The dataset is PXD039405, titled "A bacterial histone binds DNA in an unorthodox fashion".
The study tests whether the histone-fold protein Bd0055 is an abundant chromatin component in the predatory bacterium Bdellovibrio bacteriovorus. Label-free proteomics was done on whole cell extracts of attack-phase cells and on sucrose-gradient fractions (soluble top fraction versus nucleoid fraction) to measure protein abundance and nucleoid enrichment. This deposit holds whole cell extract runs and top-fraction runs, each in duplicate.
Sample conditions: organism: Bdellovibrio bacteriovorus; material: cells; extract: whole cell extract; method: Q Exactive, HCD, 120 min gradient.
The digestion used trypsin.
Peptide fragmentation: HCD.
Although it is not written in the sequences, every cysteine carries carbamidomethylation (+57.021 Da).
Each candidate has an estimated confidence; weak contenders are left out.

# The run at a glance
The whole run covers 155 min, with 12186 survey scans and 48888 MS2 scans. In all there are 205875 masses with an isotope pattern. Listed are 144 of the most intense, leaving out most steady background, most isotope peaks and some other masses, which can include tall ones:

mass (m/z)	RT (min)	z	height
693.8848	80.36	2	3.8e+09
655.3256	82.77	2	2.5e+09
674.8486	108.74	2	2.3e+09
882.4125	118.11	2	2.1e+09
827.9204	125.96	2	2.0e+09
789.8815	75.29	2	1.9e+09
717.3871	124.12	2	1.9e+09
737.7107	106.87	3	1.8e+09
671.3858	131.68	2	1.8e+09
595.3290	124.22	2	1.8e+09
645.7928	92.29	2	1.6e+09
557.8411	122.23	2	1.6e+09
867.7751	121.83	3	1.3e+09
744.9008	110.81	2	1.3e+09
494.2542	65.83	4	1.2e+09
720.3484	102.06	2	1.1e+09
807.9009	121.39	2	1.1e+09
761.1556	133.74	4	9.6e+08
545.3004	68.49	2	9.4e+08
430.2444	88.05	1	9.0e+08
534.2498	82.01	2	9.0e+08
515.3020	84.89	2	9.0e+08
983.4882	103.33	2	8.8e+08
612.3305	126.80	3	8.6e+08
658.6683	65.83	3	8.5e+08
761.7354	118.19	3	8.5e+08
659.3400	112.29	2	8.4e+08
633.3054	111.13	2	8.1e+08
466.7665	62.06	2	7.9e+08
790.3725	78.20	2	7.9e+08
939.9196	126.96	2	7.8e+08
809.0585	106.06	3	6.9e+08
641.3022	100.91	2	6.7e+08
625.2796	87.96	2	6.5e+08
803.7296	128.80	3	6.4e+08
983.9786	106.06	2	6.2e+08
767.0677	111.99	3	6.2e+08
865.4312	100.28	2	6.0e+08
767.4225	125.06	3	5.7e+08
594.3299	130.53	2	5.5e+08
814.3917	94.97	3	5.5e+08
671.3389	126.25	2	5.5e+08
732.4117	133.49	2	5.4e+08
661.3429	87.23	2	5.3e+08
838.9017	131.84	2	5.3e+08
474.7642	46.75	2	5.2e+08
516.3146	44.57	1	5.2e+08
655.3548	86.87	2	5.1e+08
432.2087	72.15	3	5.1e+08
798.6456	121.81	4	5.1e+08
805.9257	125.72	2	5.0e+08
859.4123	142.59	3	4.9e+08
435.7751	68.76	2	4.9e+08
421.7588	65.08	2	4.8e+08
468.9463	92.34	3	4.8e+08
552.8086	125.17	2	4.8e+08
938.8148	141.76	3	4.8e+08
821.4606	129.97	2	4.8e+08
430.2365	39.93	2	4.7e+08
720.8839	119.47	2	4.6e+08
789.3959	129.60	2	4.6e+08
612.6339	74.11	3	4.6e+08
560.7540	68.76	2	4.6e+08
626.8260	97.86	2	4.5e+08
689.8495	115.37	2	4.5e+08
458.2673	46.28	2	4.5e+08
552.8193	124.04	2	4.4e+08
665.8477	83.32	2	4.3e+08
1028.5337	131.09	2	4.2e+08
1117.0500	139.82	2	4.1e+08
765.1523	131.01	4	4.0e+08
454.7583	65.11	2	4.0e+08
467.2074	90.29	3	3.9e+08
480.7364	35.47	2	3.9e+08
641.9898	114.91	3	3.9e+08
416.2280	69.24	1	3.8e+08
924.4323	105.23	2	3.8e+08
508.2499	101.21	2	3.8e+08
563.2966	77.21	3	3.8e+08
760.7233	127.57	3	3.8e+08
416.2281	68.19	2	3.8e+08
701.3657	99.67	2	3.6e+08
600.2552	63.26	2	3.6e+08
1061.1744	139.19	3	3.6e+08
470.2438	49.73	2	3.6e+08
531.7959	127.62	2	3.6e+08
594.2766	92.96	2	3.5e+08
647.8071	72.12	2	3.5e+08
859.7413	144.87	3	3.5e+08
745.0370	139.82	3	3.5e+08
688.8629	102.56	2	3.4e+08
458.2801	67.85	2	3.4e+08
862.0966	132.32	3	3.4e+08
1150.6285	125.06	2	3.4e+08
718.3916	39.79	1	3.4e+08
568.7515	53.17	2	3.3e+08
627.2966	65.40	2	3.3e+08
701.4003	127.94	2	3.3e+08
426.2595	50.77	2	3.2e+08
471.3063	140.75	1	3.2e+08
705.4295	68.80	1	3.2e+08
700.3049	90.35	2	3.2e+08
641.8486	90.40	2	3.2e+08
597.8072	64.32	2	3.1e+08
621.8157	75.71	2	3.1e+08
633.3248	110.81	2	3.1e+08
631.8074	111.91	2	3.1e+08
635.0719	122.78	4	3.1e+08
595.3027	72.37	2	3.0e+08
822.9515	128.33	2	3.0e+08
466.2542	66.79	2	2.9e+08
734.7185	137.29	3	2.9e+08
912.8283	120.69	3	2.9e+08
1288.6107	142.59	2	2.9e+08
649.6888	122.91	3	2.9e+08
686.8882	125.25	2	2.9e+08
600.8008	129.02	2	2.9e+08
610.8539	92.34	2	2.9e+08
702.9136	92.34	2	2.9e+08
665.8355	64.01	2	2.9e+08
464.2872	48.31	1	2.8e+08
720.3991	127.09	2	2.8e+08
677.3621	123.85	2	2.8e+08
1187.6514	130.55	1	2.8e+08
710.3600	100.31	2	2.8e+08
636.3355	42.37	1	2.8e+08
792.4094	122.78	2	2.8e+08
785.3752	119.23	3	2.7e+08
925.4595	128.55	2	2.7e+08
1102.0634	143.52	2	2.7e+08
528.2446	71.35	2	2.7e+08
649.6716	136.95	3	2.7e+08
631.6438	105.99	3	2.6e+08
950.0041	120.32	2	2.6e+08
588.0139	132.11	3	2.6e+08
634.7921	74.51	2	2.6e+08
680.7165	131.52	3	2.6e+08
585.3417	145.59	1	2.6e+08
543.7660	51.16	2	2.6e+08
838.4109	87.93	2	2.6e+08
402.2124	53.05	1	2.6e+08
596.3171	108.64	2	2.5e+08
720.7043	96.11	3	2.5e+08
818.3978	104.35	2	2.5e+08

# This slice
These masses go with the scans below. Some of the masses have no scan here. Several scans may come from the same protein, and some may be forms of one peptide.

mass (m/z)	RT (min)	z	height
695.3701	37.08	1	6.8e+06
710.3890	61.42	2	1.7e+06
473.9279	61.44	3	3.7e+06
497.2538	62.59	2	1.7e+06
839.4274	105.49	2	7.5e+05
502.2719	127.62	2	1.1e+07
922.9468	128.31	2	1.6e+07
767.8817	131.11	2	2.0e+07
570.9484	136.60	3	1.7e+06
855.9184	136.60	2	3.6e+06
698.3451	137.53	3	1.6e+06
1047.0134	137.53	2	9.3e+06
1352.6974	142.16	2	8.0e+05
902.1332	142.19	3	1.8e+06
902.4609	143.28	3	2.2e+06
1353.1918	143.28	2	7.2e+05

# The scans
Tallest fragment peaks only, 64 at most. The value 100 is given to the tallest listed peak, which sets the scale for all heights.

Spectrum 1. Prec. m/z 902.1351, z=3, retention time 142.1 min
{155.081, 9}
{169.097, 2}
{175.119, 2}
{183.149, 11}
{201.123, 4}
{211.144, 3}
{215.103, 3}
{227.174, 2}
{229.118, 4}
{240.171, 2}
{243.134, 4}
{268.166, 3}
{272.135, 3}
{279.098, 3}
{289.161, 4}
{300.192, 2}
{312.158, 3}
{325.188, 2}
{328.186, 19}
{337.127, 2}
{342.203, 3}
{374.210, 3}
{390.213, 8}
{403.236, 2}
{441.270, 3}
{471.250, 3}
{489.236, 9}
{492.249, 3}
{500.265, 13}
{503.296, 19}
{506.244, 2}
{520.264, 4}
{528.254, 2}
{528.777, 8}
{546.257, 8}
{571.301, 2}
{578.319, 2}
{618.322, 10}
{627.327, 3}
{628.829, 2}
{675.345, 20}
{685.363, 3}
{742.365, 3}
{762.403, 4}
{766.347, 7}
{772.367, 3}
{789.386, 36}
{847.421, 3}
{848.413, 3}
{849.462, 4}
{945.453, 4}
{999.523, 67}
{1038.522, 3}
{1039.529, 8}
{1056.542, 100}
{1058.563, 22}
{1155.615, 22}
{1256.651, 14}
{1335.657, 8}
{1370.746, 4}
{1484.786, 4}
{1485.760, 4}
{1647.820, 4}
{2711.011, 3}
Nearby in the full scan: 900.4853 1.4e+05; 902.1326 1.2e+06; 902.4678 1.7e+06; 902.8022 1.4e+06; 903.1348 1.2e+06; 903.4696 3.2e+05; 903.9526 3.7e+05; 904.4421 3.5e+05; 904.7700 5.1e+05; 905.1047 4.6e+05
Assigned peaks: 175.119 (y1 +R), 289.161 (y2 +N), 390.213 (y3 +T), 503.296 (y4 +I), 618.322 (y5 +D), 675.345 (y6 +G), 789.386 (y7 +N), 999.523 (y9 +PL), 500.265 (y9^2), 1056.542 (y10 +G), 528.777 (y10^2), 1155.615 (y11 +V), 578.319 (y11^2), 1256.651 (y12 +T), 628.829 (y12^2), 685.363 (y13^2 +L), 1484.786 (y14 +D), 1647.820 (y15 +Y), 1039.529 (y19^2), 215.103 (b2 +VD), 328.186 (b3 +L), 441.270 (b4 +L), 627.327 (b6 +EG), 847.421 (b8 +YG), 1335.657 (b12), 272.135 (y2-NH3), 772.367 (y7-NH3), 1038.522 (y10-H2O), 520.264 (y10-NH3^2), 300.192 (a3), 155.081 (internal GP), 183.149 (internal PL-CO), 201.123 (internal TV), 211.144 (internal PL), 227.174 (internal LL), 229.118 (internal DL), 243.134 (internal LE), 268.166 (internal GPL), 279.098 (internal YD), 325.188 (internal PLN), 342.203 (internal DLL), 374.210 (internal PLY), 489.236 (internal PLYD)
Candidate peptides:
- VDLLEGYGPLYDLTVGPLNGDITNR, 99%

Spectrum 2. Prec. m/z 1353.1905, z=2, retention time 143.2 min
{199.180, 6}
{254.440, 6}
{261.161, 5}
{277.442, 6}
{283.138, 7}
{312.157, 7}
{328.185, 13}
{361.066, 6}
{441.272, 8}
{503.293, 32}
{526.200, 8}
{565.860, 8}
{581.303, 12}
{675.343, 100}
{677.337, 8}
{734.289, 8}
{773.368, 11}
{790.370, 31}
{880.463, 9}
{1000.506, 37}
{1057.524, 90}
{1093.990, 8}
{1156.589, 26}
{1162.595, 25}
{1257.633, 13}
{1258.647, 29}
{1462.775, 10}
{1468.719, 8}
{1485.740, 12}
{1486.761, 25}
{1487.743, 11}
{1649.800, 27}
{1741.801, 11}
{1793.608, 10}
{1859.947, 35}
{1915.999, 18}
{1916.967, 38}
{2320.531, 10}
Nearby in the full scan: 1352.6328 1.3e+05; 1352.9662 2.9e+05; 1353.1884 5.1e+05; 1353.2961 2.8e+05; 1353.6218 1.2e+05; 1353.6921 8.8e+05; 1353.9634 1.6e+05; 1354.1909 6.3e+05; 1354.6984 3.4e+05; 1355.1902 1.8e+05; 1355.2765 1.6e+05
Compared with scan 1, this peptide measures about 0.98 Da heavier. Recurring here: that scan's b3, b4, y4 and y6. Moved by the same mass: scan 1's y7 to 790.370, y9 to 1000.506, y10 to 1057.524, y11 to 1156.589, y12 to 1257.633.
Assigned peaks: 503.293 (y4), 675.343 (y6 +GD), 790.370 (y7 +N[+0.9840]), 1000.506 (y9 +PL), 1057.524 (y10 +G), 1156.589 (y11 +V), 1257.633 (y12 +T), 1485.740 (y14 +DL), 328.185 (b3 +VDL), 441.272 (b4 +L), 1915.999 (b18), 1468.719 (y14-NH3)
Candidate peptides:
- VDLLEGYGPLYDLTVGPLN[+0.9840]GDITNR, 90%

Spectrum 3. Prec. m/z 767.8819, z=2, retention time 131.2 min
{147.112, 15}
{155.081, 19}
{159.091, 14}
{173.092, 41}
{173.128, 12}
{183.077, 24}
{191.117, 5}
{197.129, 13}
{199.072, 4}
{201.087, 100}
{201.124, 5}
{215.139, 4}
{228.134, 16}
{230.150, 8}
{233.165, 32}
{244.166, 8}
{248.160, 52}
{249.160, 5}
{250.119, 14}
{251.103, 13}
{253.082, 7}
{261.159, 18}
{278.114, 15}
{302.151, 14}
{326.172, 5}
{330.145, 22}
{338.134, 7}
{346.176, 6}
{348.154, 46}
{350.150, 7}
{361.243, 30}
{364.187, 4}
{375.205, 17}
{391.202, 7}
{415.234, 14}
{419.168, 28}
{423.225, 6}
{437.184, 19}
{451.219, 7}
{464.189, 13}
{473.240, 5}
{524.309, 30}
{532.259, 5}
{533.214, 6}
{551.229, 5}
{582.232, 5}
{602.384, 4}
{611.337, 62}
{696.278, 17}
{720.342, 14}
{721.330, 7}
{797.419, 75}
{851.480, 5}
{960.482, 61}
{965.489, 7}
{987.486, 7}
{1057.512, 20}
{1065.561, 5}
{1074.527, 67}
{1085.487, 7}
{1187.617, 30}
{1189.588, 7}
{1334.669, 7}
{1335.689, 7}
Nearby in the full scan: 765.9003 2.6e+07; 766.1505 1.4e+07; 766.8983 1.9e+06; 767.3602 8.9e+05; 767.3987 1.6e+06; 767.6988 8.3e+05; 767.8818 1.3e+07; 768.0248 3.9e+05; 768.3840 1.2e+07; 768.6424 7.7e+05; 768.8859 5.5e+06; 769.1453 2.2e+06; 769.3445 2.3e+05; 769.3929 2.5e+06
Assigned peaks: 147.112 (y1 +K), 248.160 (y2 +T), 361.243 (y3 +I), 524.309 (y4 +Y), 611.337 (y5 +S), 797.419 (y6 +W), 960.482 (y7 +Y), 1074.527 (y8 +N), 1187.617 (y9 +L), 1334.669 (y10 +F), 201.087 (b2 +EA), 348.154 (b3 +F), 230.150 (y2-H2O), 1057.512 (y8-NH3), 183.077 (b2-H2O), 330.145 (b3-H2O), 720.342 (b6-H2O), 721.330 (b6-NH3), 173.092 (a2), 197.129 (internal IT-H2O), 215.139 (internal IT), 228.134 (internal LN), 233.165 (internal FL-CO), 250.119 (internal NY-CO), 251.103 (internal SY), 261.159 (internal FL), 278.114 (internal NY), 346.176 (internal SYI-H2O), 350.150 (internal YW), 364.187 (internal SYI), 375.205 (internal FLN), 419.168 (internal YWS-H2O), 437.184 (internal YWS), 464.189 (internal NYW), 551.229 (internal NYWS), 159.091 (imm W)
Candidate peptides:
- EAFLNYWSYITK, 99%

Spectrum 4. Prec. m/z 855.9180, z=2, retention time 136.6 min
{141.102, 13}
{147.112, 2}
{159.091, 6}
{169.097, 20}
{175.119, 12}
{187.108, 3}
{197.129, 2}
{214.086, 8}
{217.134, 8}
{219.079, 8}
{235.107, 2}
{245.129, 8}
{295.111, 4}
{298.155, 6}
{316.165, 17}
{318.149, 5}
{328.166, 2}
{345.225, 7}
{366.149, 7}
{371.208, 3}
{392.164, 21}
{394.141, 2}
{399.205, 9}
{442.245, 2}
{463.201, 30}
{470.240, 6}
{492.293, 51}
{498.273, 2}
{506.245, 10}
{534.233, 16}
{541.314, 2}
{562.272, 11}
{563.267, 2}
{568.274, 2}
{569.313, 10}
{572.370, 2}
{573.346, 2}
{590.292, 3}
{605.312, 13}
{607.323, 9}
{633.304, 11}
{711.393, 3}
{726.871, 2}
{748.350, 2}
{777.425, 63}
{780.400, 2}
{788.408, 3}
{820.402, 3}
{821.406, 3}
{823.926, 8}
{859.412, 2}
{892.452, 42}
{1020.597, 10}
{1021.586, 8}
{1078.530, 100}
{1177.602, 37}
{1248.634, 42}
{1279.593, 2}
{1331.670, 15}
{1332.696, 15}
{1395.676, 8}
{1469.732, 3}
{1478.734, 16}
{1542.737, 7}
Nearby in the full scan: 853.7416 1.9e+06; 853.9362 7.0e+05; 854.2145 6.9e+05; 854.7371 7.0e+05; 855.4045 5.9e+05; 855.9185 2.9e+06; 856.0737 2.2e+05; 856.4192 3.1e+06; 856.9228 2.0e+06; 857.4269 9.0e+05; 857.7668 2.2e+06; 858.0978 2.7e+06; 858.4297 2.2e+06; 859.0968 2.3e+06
Assigned peaks: 175.119 (y1 +R), 345.225 (y3 +GL), 492.293 (y4 +F), 607.323 (y5 +D), 777.425 (y7 +GL), 892.452 (y8 +D), 1078.530 (y9 +W), 1177.602 (y10 +V), 1248.634 (y11 +A), 1395.676 (y12 +M[+15.9949]), 1542.737 (y13 +F), 820.402 (y14^2 +P), 169.097 (b2 +AP), 316.165 (b3 +F), 463.201 (b4 +M[+15.9949]), 534.233 (b5 +A), 633.304 (b6 +V), 590.292 (y5-NH3), 1331.670 (y12-CH4SO), 1478.734 (y13-CH4SO), 298.155 (b3-H2O), 399.205 (b4-CH4SO), 470.240 (b5-CH4SO), 141.102 (a2), 506.245 (a5), 605.312 (a6), 217.134 (internal PF-CO), 219.079 (internal M[+15.9949]A), 245.129 (internal PF), 295.111 (internal FM[+15.9949]), 318.149 (internal M[+15.9949]AV), 366.149 (internal FM[+15.9949]A), 392.164 (internal PFM[+15.9949]), 562.272 (internal PFM[+15.9949]AV), 748.350 (internal PFM[+15.9949]AVW), 159.091 (imm W)
Candidate peptides:
- APFM[+15.9949]AVWDGLDFGLR, 99%

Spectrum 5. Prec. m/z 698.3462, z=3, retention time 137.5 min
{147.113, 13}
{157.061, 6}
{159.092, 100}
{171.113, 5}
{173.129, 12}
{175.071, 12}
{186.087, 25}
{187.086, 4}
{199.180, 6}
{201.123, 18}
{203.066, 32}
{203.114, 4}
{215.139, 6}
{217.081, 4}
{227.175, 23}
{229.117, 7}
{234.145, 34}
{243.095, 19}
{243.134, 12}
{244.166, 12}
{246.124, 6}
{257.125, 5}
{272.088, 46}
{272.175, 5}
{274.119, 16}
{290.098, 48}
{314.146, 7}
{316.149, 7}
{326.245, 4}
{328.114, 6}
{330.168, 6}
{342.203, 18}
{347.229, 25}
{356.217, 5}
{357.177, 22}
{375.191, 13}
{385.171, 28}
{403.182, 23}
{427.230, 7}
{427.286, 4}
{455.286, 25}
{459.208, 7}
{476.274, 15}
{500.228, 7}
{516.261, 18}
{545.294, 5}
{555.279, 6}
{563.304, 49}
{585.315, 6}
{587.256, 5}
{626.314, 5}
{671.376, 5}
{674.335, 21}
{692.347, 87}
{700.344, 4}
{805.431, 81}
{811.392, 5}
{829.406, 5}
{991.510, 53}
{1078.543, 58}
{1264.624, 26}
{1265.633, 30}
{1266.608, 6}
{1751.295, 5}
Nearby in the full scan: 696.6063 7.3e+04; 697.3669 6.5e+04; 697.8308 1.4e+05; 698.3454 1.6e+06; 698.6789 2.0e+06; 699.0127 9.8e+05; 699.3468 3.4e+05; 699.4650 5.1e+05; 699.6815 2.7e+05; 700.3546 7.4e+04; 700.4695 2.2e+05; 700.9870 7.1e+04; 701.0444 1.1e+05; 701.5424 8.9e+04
Assigned peaks: 147.113 (y1 +K), 234.145 (y2 +S), 347.229 (y3 +L), 476.274 (y4 +E), 563.304 (y5 +S), 692.347 (y6 +E), 805.431 (y7 +L), 991.510 (y8 +W), 1078.543 (y9 +S), 1264.624 (y10 +W), 203.066 (b2 +SD), 290.098 (b3 +S), 403.182 (b4 +L), 516.261 (b5 +L), 829.406 (b9), 545.294 (y5-H2O), 674.335 (y6-H2O), 272.088 (b3-H2O), 385.171 (b4-H2O), 555.279 (b6-H2O), 626.314 (b7-H2O), 811.392 (b9-H2O), 175.071 (a2), 171.113 (internal LG), 173.129 (internal SL-CO), 186.087 (internal GQ), 199.180 (internal LL-CO), 201.123 (internal SL), 215.139 (internal LE-CO), 217.081 (internal ES), 227.175 (internal LL), 243.134 (internal LE), 246.124 (internal WS-CO), 257.125 (internal AGQ), 274.119 (internal WS), 314.146 (internal GAGQ), 316.149 (internal DSL), 330.168 (internal LES), 459.208 (internal LESE), 159.092 (imm W), 1265.633 (y10 M+1)
Candidate peptides:
- SDSLLGAGQWSWLESELSK, 99%

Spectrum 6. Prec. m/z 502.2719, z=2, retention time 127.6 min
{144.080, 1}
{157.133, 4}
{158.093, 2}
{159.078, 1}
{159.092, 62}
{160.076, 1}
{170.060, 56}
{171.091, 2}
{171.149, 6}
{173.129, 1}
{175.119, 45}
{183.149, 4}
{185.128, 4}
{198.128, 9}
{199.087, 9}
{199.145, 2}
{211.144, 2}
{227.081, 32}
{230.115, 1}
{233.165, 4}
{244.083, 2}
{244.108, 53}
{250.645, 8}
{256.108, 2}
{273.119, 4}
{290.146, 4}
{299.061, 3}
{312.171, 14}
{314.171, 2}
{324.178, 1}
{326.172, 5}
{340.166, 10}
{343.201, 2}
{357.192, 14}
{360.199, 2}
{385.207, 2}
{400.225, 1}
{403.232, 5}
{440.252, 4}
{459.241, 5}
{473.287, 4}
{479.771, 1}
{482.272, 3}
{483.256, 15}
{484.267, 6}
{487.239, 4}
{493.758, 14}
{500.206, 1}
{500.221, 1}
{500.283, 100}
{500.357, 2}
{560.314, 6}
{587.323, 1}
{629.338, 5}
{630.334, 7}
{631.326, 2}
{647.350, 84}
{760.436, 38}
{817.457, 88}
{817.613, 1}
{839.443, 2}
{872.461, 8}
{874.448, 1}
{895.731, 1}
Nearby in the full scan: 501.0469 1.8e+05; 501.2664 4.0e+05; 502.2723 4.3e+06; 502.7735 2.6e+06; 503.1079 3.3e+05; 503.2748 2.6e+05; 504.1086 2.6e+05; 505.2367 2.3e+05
Assigned peaks: 175.119 (y1 +R), 290.146 (y2 +D), 403.232 (y3 +L), 500.283 (y4 +P), 250.645 (y4^2), 647.350 (y5 +F), 324.178 (y5^2), 760.436 (y6 +L), 817.457 (y7 +G), 244.108 (b2 +WG), 357.192 (b3 +L), 158.093 (y1-NH3), 273.119 (y2-NH3), 482.272 (y4-H2O), 483.256 (y4-NH3), 629.338 (y5-H2O), 400.225 (y7-H2O^2), 493.758 (p-NH3^2), 183.149 (internal PL-CO), 211.144 (internal PL), 326.172 (internal PLD), 159.092 (imm W)
Candidate peptides:
- WGLFPLDR, 99%

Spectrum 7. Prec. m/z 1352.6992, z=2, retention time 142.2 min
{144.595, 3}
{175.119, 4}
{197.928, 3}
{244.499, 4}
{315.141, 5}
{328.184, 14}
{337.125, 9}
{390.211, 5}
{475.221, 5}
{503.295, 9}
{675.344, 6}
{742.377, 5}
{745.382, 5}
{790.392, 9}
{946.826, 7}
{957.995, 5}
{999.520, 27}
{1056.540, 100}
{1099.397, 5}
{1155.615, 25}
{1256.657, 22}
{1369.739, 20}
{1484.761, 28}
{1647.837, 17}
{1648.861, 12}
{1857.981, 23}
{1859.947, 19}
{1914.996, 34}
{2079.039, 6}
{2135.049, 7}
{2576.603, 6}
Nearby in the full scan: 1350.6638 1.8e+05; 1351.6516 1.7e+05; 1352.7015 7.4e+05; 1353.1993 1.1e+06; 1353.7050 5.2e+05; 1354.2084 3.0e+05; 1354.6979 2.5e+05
The same neutral mass as scan 1, in a different charge state and at about the same time. Recurring here: that scan's y4, y6, y9, y10, y11, y12, y14 and y15.
Assigned peaks: 175.119 (y1 +R), 390.211 (y3 +TN), 503.295 (y4 +I), 675.344 (y6 +GD), 999.520 (y9 +PLN), 1056.540 (y10 +G), 1155.615 (y11 +V), 1256.657 (y12 +T), 1369.739 (y13 +L), 1484.761 (y14 +D), 1647.837 (y15 +Y), 1857.981 (y17 +PL), 1914.996 (y18 +G), 957.995 (y18^2), 2135.049 (y20 +GY), 328.184 (b3 +VDL), 790.392 (b7), 1648.861 (b15)
Candidate peptides:
- VDLLEGYGPLYDLTVGPLNGDITNR, 99%

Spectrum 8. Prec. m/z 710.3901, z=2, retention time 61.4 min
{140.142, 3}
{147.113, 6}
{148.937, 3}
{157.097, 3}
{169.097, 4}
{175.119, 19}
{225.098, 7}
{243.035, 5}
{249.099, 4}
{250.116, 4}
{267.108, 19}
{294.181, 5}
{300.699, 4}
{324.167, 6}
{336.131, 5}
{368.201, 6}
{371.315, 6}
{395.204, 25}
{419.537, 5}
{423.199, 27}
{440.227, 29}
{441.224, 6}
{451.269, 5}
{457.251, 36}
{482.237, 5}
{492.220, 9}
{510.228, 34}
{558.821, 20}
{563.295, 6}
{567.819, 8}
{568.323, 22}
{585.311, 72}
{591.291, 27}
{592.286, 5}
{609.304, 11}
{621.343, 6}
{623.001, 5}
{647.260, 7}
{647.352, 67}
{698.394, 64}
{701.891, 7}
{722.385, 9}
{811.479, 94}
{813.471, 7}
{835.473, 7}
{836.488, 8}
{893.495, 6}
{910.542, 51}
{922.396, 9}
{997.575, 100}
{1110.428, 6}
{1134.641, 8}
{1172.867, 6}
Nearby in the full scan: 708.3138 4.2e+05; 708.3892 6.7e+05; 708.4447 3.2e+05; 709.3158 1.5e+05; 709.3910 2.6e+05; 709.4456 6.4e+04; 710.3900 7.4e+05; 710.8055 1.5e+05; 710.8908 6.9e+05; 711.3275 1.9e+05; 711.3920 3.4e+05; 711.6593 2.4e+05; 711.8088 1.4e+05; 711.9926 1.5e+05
Assigned peaks: 175.119 (y1 +R), 457.251 (y4 +PGQ), 585.311 (y6 +GA), 698.394 (y7 +L), 811.479 (y8 +I), 910.542 (y9 +V), 997.575 (y10 +S), 1134.641 (y11 +H), 567.819 (y11^2), 157.097 (b2 +GV), 423.199 (b4 +EH), 510.228 (b5 +S), 609.304 (b6 +V), 722.385 (b7 +I), 835.473 (b8 +L), 440.227 (y4-NH3), 558.821 (y11-H2O^2), 492.220 (b5-H2O), 591.291 (b6-H2O), 395.204 (a4), 482.237 (a5), 169.097 (internal AP), 225.098 (internal HS), 249.099 (internal EH-H2O), 267.108 (internal EH), 324.167 (internal HSV)
Candidate peptides:
- GVEHSVILGAPGQR, 99%

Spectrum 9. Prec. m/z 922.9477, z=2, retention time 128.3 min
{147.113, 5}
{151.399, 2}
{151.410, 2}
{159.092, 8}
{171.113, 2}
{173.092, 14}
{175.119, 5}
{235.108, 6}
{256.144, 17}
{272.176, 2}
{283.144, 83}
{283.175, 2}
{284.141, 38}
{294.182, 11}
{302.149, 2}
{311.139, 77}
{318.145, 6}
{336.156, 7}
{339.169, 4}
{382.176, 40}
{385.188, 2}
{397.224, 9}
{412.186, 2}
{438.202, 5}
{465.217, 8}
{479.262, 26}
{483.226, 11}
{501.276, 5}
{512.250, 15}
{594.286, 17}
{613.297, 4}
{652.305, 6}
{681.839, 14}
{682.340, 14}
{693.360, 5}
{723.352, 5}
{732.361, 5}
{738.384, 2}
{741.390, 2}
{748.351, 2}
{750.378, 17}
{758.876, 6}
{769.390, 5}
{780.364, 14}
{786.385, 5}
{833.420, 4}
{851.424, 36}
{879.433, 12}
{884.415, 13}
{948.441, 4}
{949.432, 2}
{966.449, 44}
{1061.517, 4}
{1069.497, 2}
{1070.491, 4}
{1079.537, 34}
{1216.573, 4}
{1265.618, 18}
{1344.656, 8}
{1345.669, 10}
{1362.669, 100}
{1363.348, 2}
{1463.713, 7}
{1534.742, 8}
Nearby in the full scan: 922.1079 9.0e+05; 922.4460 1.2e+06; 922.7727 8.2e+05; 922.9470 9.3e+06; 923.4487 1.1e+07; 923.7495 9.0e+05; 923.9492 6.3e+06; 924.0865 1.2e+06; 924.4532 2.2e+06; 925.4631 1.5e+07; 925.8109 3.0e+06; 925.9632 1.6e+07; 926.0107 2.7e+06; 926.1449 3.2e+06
Assigned peaks: 147.113 (y1 +K), 294.182 (y2 +F), 479.262 (y4 +GQ), 594.286 (y5 +D), 693.360 (y6 +V), 750.378 (y7 +G), 851.424 (y8 +T), 966.449 (y9 +D), 1079.537 (y10 +L), 1265.618 (y11 +W), 1362.669 (y12 +P), 681.839 (y12^2), 1463.713 (y13 +T), 732.361 (y13^2), 1534.742 (y14 +A), 311.139 (b2 +FY), 382.176 (b3 +A), 483.226 (b4 +T), 879.433 (b7 +PWL), 833.420 (y8-H2O), 948.441 (y9-H2O), 949.432 (y9-NH3), 1061.517 (y10-H2O), 1344.656 (y12-H2O), 723.352 (y13-H2O^2), 758.876 (y14-H2O^2), 465.217 (b4-H2O), 748.351 (b6-H2O), 283.144 (a2), 173.092 (internal AT), 235.108 (internal YA), 256.144 (internal PW-CO), 284.141 (internal PW), 318.145 (internal YAT-H2O), 336.156 (internal YAT), 385.188 (internal TPW), 397.224 (internal PWL), 512.250 (internal PWLD), 613.297 (internal PWLDT), 159.092 (imm W), 682.340 (y12^2 M+1), 1345.669 (y12-H2O M+1)
Candidate peptides:
- FYATPWLDTGVDGQFK, 99%

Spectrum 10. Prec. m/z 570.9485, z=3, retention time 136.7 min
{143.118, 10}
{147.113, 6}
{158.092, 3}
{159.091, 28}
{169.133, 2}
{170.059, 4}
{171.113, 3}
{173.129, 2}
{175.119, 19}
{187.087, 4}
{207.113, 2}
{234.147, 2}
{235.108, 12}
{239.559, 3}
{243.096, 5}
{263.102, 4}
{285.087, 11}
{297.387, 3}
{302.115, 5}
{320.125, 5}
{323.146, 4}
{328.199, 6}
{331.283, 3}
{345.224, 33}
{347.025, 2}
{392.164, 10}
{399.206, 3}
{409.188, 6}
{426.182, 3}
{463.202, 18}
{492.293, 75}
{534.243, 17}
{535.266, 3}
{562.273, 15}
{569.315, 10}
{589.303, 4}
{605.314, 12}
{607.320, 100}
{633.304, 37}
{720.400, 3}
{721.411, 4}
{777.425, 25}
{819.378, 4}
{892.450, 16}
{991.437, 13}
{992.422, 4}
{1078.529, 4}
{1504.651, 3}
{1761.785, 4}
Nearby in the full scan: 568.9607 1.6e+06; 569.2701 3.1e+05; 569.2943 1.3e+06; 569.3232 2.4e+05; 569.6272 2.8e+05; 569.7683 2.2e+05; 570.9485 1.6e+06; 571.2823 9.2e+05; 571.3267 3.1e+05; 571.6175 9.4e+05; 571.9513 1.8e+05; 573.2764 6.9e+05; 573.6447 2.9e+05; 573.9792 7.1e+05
The same neutral mass as scan 4, in a different charge state and at about the same time. The peaks in common include scan 4's b6, y1, y3, y4, y5, y7, y8 and y9.
Assigned peaks: 175.119 (y1 +R), 345.224 (y3 +GL), 492.293 (y4 +F), 607.320 (y5 +D), 720.400 (y6 +L), 777.425 (y7 +G), 892.450 (y8 +D), 1078.529 (y9 +W), 589.303 (y10^2 +V), 463.202 (b4), 534.243 (b5 +A), 633.304 (b6 +V), 819.378 (b7 +W), 991.437 (b9 +DG), 158.092 (y1-NH3), 328.199 (y3-NH3), 605.314 (a6), 143.118 (internal AV-CO), 171.113 (internal AV), 235.108 (internal DF-CO), 263.102 (internal DF), 302.115 (internal WD), 320.125 (internal DFG), 392.164 (internal PFM[+15.9949]), 159.091 (imm W)
Candidate peptides:
- APFM[+15.9949]AVWDGLDFGLR, 99%

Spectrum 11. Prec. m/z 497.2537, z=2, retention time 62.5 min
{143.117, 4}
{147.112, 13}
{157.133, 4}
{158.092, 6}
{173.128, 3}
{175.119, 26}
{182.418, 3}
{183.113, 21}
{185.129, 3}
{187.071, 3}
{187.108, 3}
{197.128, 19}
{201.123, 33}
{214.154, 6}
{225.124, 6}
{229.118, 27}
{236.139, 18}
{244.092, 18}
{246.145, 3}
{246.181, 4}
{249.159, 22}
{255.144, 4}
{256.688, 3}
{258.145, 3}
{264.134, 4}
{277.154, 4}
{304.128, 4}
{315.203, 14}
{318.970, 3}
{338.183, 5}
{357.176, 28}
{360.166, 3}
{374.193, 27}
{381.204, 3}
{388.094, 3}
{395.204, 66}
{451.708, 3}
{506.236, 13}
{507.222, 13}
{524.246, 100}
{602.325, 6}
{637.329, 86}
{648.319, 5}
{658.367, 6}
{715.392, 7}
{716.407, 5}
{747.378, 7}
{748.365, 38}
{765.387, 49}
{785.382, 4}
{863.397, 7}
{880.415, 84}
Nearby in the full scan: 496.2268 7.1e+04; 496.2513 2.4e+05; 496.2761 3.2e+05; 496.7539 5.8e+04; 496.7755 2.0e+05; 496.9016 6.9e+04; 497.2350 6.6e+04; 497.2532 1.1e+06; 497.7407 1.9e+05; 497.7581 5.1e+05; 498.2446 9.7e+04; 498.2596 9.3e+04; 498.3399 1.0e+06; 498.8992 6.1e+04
Assigned peaks: 175.119 (y1 +R), 338.183 (y2 +Y), 395.204 (y3 +G), 524.246 (y4 +E), 637.329 (y5 +I), 765.387 (y6 +Q), 880.415 (y7 +D), 229.118 (b2 +LD), 357.176 (b3 +Q), 158.092 (y1-NH3), 506.236 (y4-H2O), 507.222 (y4-NH3), 747.378 (y6-H2O), 748.365 (y6-NH3), 374.193 (y6-H2O^2), 863.397 (y7-NH3), 201.123 (a2), 187.071 (internal EG), 244.092 (internal DQ)
Candidate peptides:
- LDQIEGYR, 99%

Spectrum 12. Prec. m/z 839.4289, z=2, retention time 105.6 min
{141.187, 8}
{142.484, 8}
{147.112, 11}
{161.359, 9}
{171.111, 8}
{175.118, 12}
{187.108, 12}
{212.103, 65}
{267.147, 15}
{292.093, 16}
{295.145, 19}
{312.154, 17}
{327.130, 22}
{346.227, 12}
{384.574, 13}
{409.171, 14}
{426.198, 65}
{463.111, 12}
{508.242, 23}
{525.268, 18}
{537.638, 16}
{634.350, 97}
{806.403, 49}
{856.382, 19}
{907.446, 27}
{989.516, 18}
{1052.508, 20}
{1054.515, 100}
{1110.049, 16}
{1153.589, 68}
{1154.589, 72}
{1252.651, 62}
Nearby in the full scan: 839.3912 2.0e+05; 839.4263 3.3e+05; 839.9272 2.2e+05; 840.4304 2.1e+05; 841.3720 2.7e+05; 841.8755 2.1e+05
Assigned peaks: 175.118 (y1 +R), 634.350 (y6), 806.403 (y8 +GN[+0.9840]), 907.446 (y9 +T), 1054.515 (y10 +F), 1153.589 (y11 +V), 1252.651 (y12 +V), 212.103 (b2 +NP), 327.130 (b3 +D), 426.198 (b4 +V), 525.268 (b5 +V), 409.171 (b4-NH3), 508.242 (b5-NH3), 187.108 (internal SV), 312.154 (internal PDV), 1154.589 (y11 M+1)
Candidate peptides:
- NPDVVVFTGN[+0.9840]SVSSVR, 98%

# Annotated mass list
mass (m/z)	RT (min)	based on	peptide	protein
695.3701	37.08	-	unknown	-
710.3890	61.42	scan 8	GVEHSVILGAPGQR	PhoD-like phosphatase metallophosphatase domain-containing protein (Q6MKK4)
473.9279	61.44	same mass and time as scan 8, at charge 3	GVEHSVILGAPGQR	PhoD-like phosphatase metallophosphatase domain-containing protein (Q6MKK4)
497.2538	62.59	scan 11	LDQIEGYR	PhoD-like phosphatase metallophosphatase domain-containing protein (Q6MKK4)
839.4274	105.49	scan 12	NPDVVVFTGN[+0.9840]SVSSVR	PhoD-like phosphatase metallophosphatase domain-containing protein (Q6MKK4)
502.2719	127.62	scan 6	WGLFPLDR	PhoD-like phosphatase metallophosphatase domain-containing protein (Q6MKK4)
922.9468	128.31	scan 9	FYATPWLDTGVDGQFK	PhoD-like phosphatase metallophosphatase domain-containing protein (Q6MKK4)
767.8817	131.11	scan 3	EAFLNYWSYITK	PhoD-like phosphatase metallophosphatase domain-containing protein (Q6MKK4)
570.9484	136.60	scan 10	APFM[+15.9949]AVWDGLDFGLR	PhoD-like phosphatase metallophosphatase domain-containing protein (Q6MKK4)
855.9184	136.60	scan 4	APFM[+15.9949]AVWDGLDFGLR	PhoD-like phosphatase metallophosphatase domain-containing protein (Q6MKK4)
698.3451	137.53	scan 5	SDSLLGAGQWSWLESELSK	PhoD-like phosphatase metallophosphatase domain-containing protein (Q6MKK4)
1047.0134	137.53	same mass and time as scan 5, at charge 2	SDSLLGAGQWSWLESELSK	PhoD-like phosphatase metallophosphatase domain-containing protein (Q6MKK4)
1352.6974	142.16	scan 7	VDLLEGYGPLYDLTVGPLNGDITNR	PhoD-like phosphatase metallophosphatase domain-containing protein (Q6MKK4)
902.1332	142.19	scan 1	VDLLEGYGPLYDLTVGPLNGDITNR	PhoD-like phosphatase metallophosphatase domain-containing protein (Q6MKK4)
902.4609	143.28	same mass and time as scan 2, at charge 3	VDLLEGYGPLYDLTVGPLN[+0.9840]GDITNR	PhoD-like phosphatase metallophosphatase domain-containing protein (Q6MKK4)
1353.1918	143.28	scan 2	VDLLEGYGPLYDLTVGPLN[+0.9840]GDITNR	PhoD-like phosphatase metallophosphatase domain-containing protein (Q6MKK4)

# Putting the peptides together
- Scans 1, 2, 3, 4, 5, 6, 7, 8, 9, 10, 11 and 12: 9 peptides of PhoD-like phosphatase metallophosphatase domain-containing protein (Bd2384, Q6MKK4). These scans cover residues 86-101, 114-121, 127-141, 155-166, 174-187, 197-212, 218-236, 259-266 and 296-320 of its 367 residues.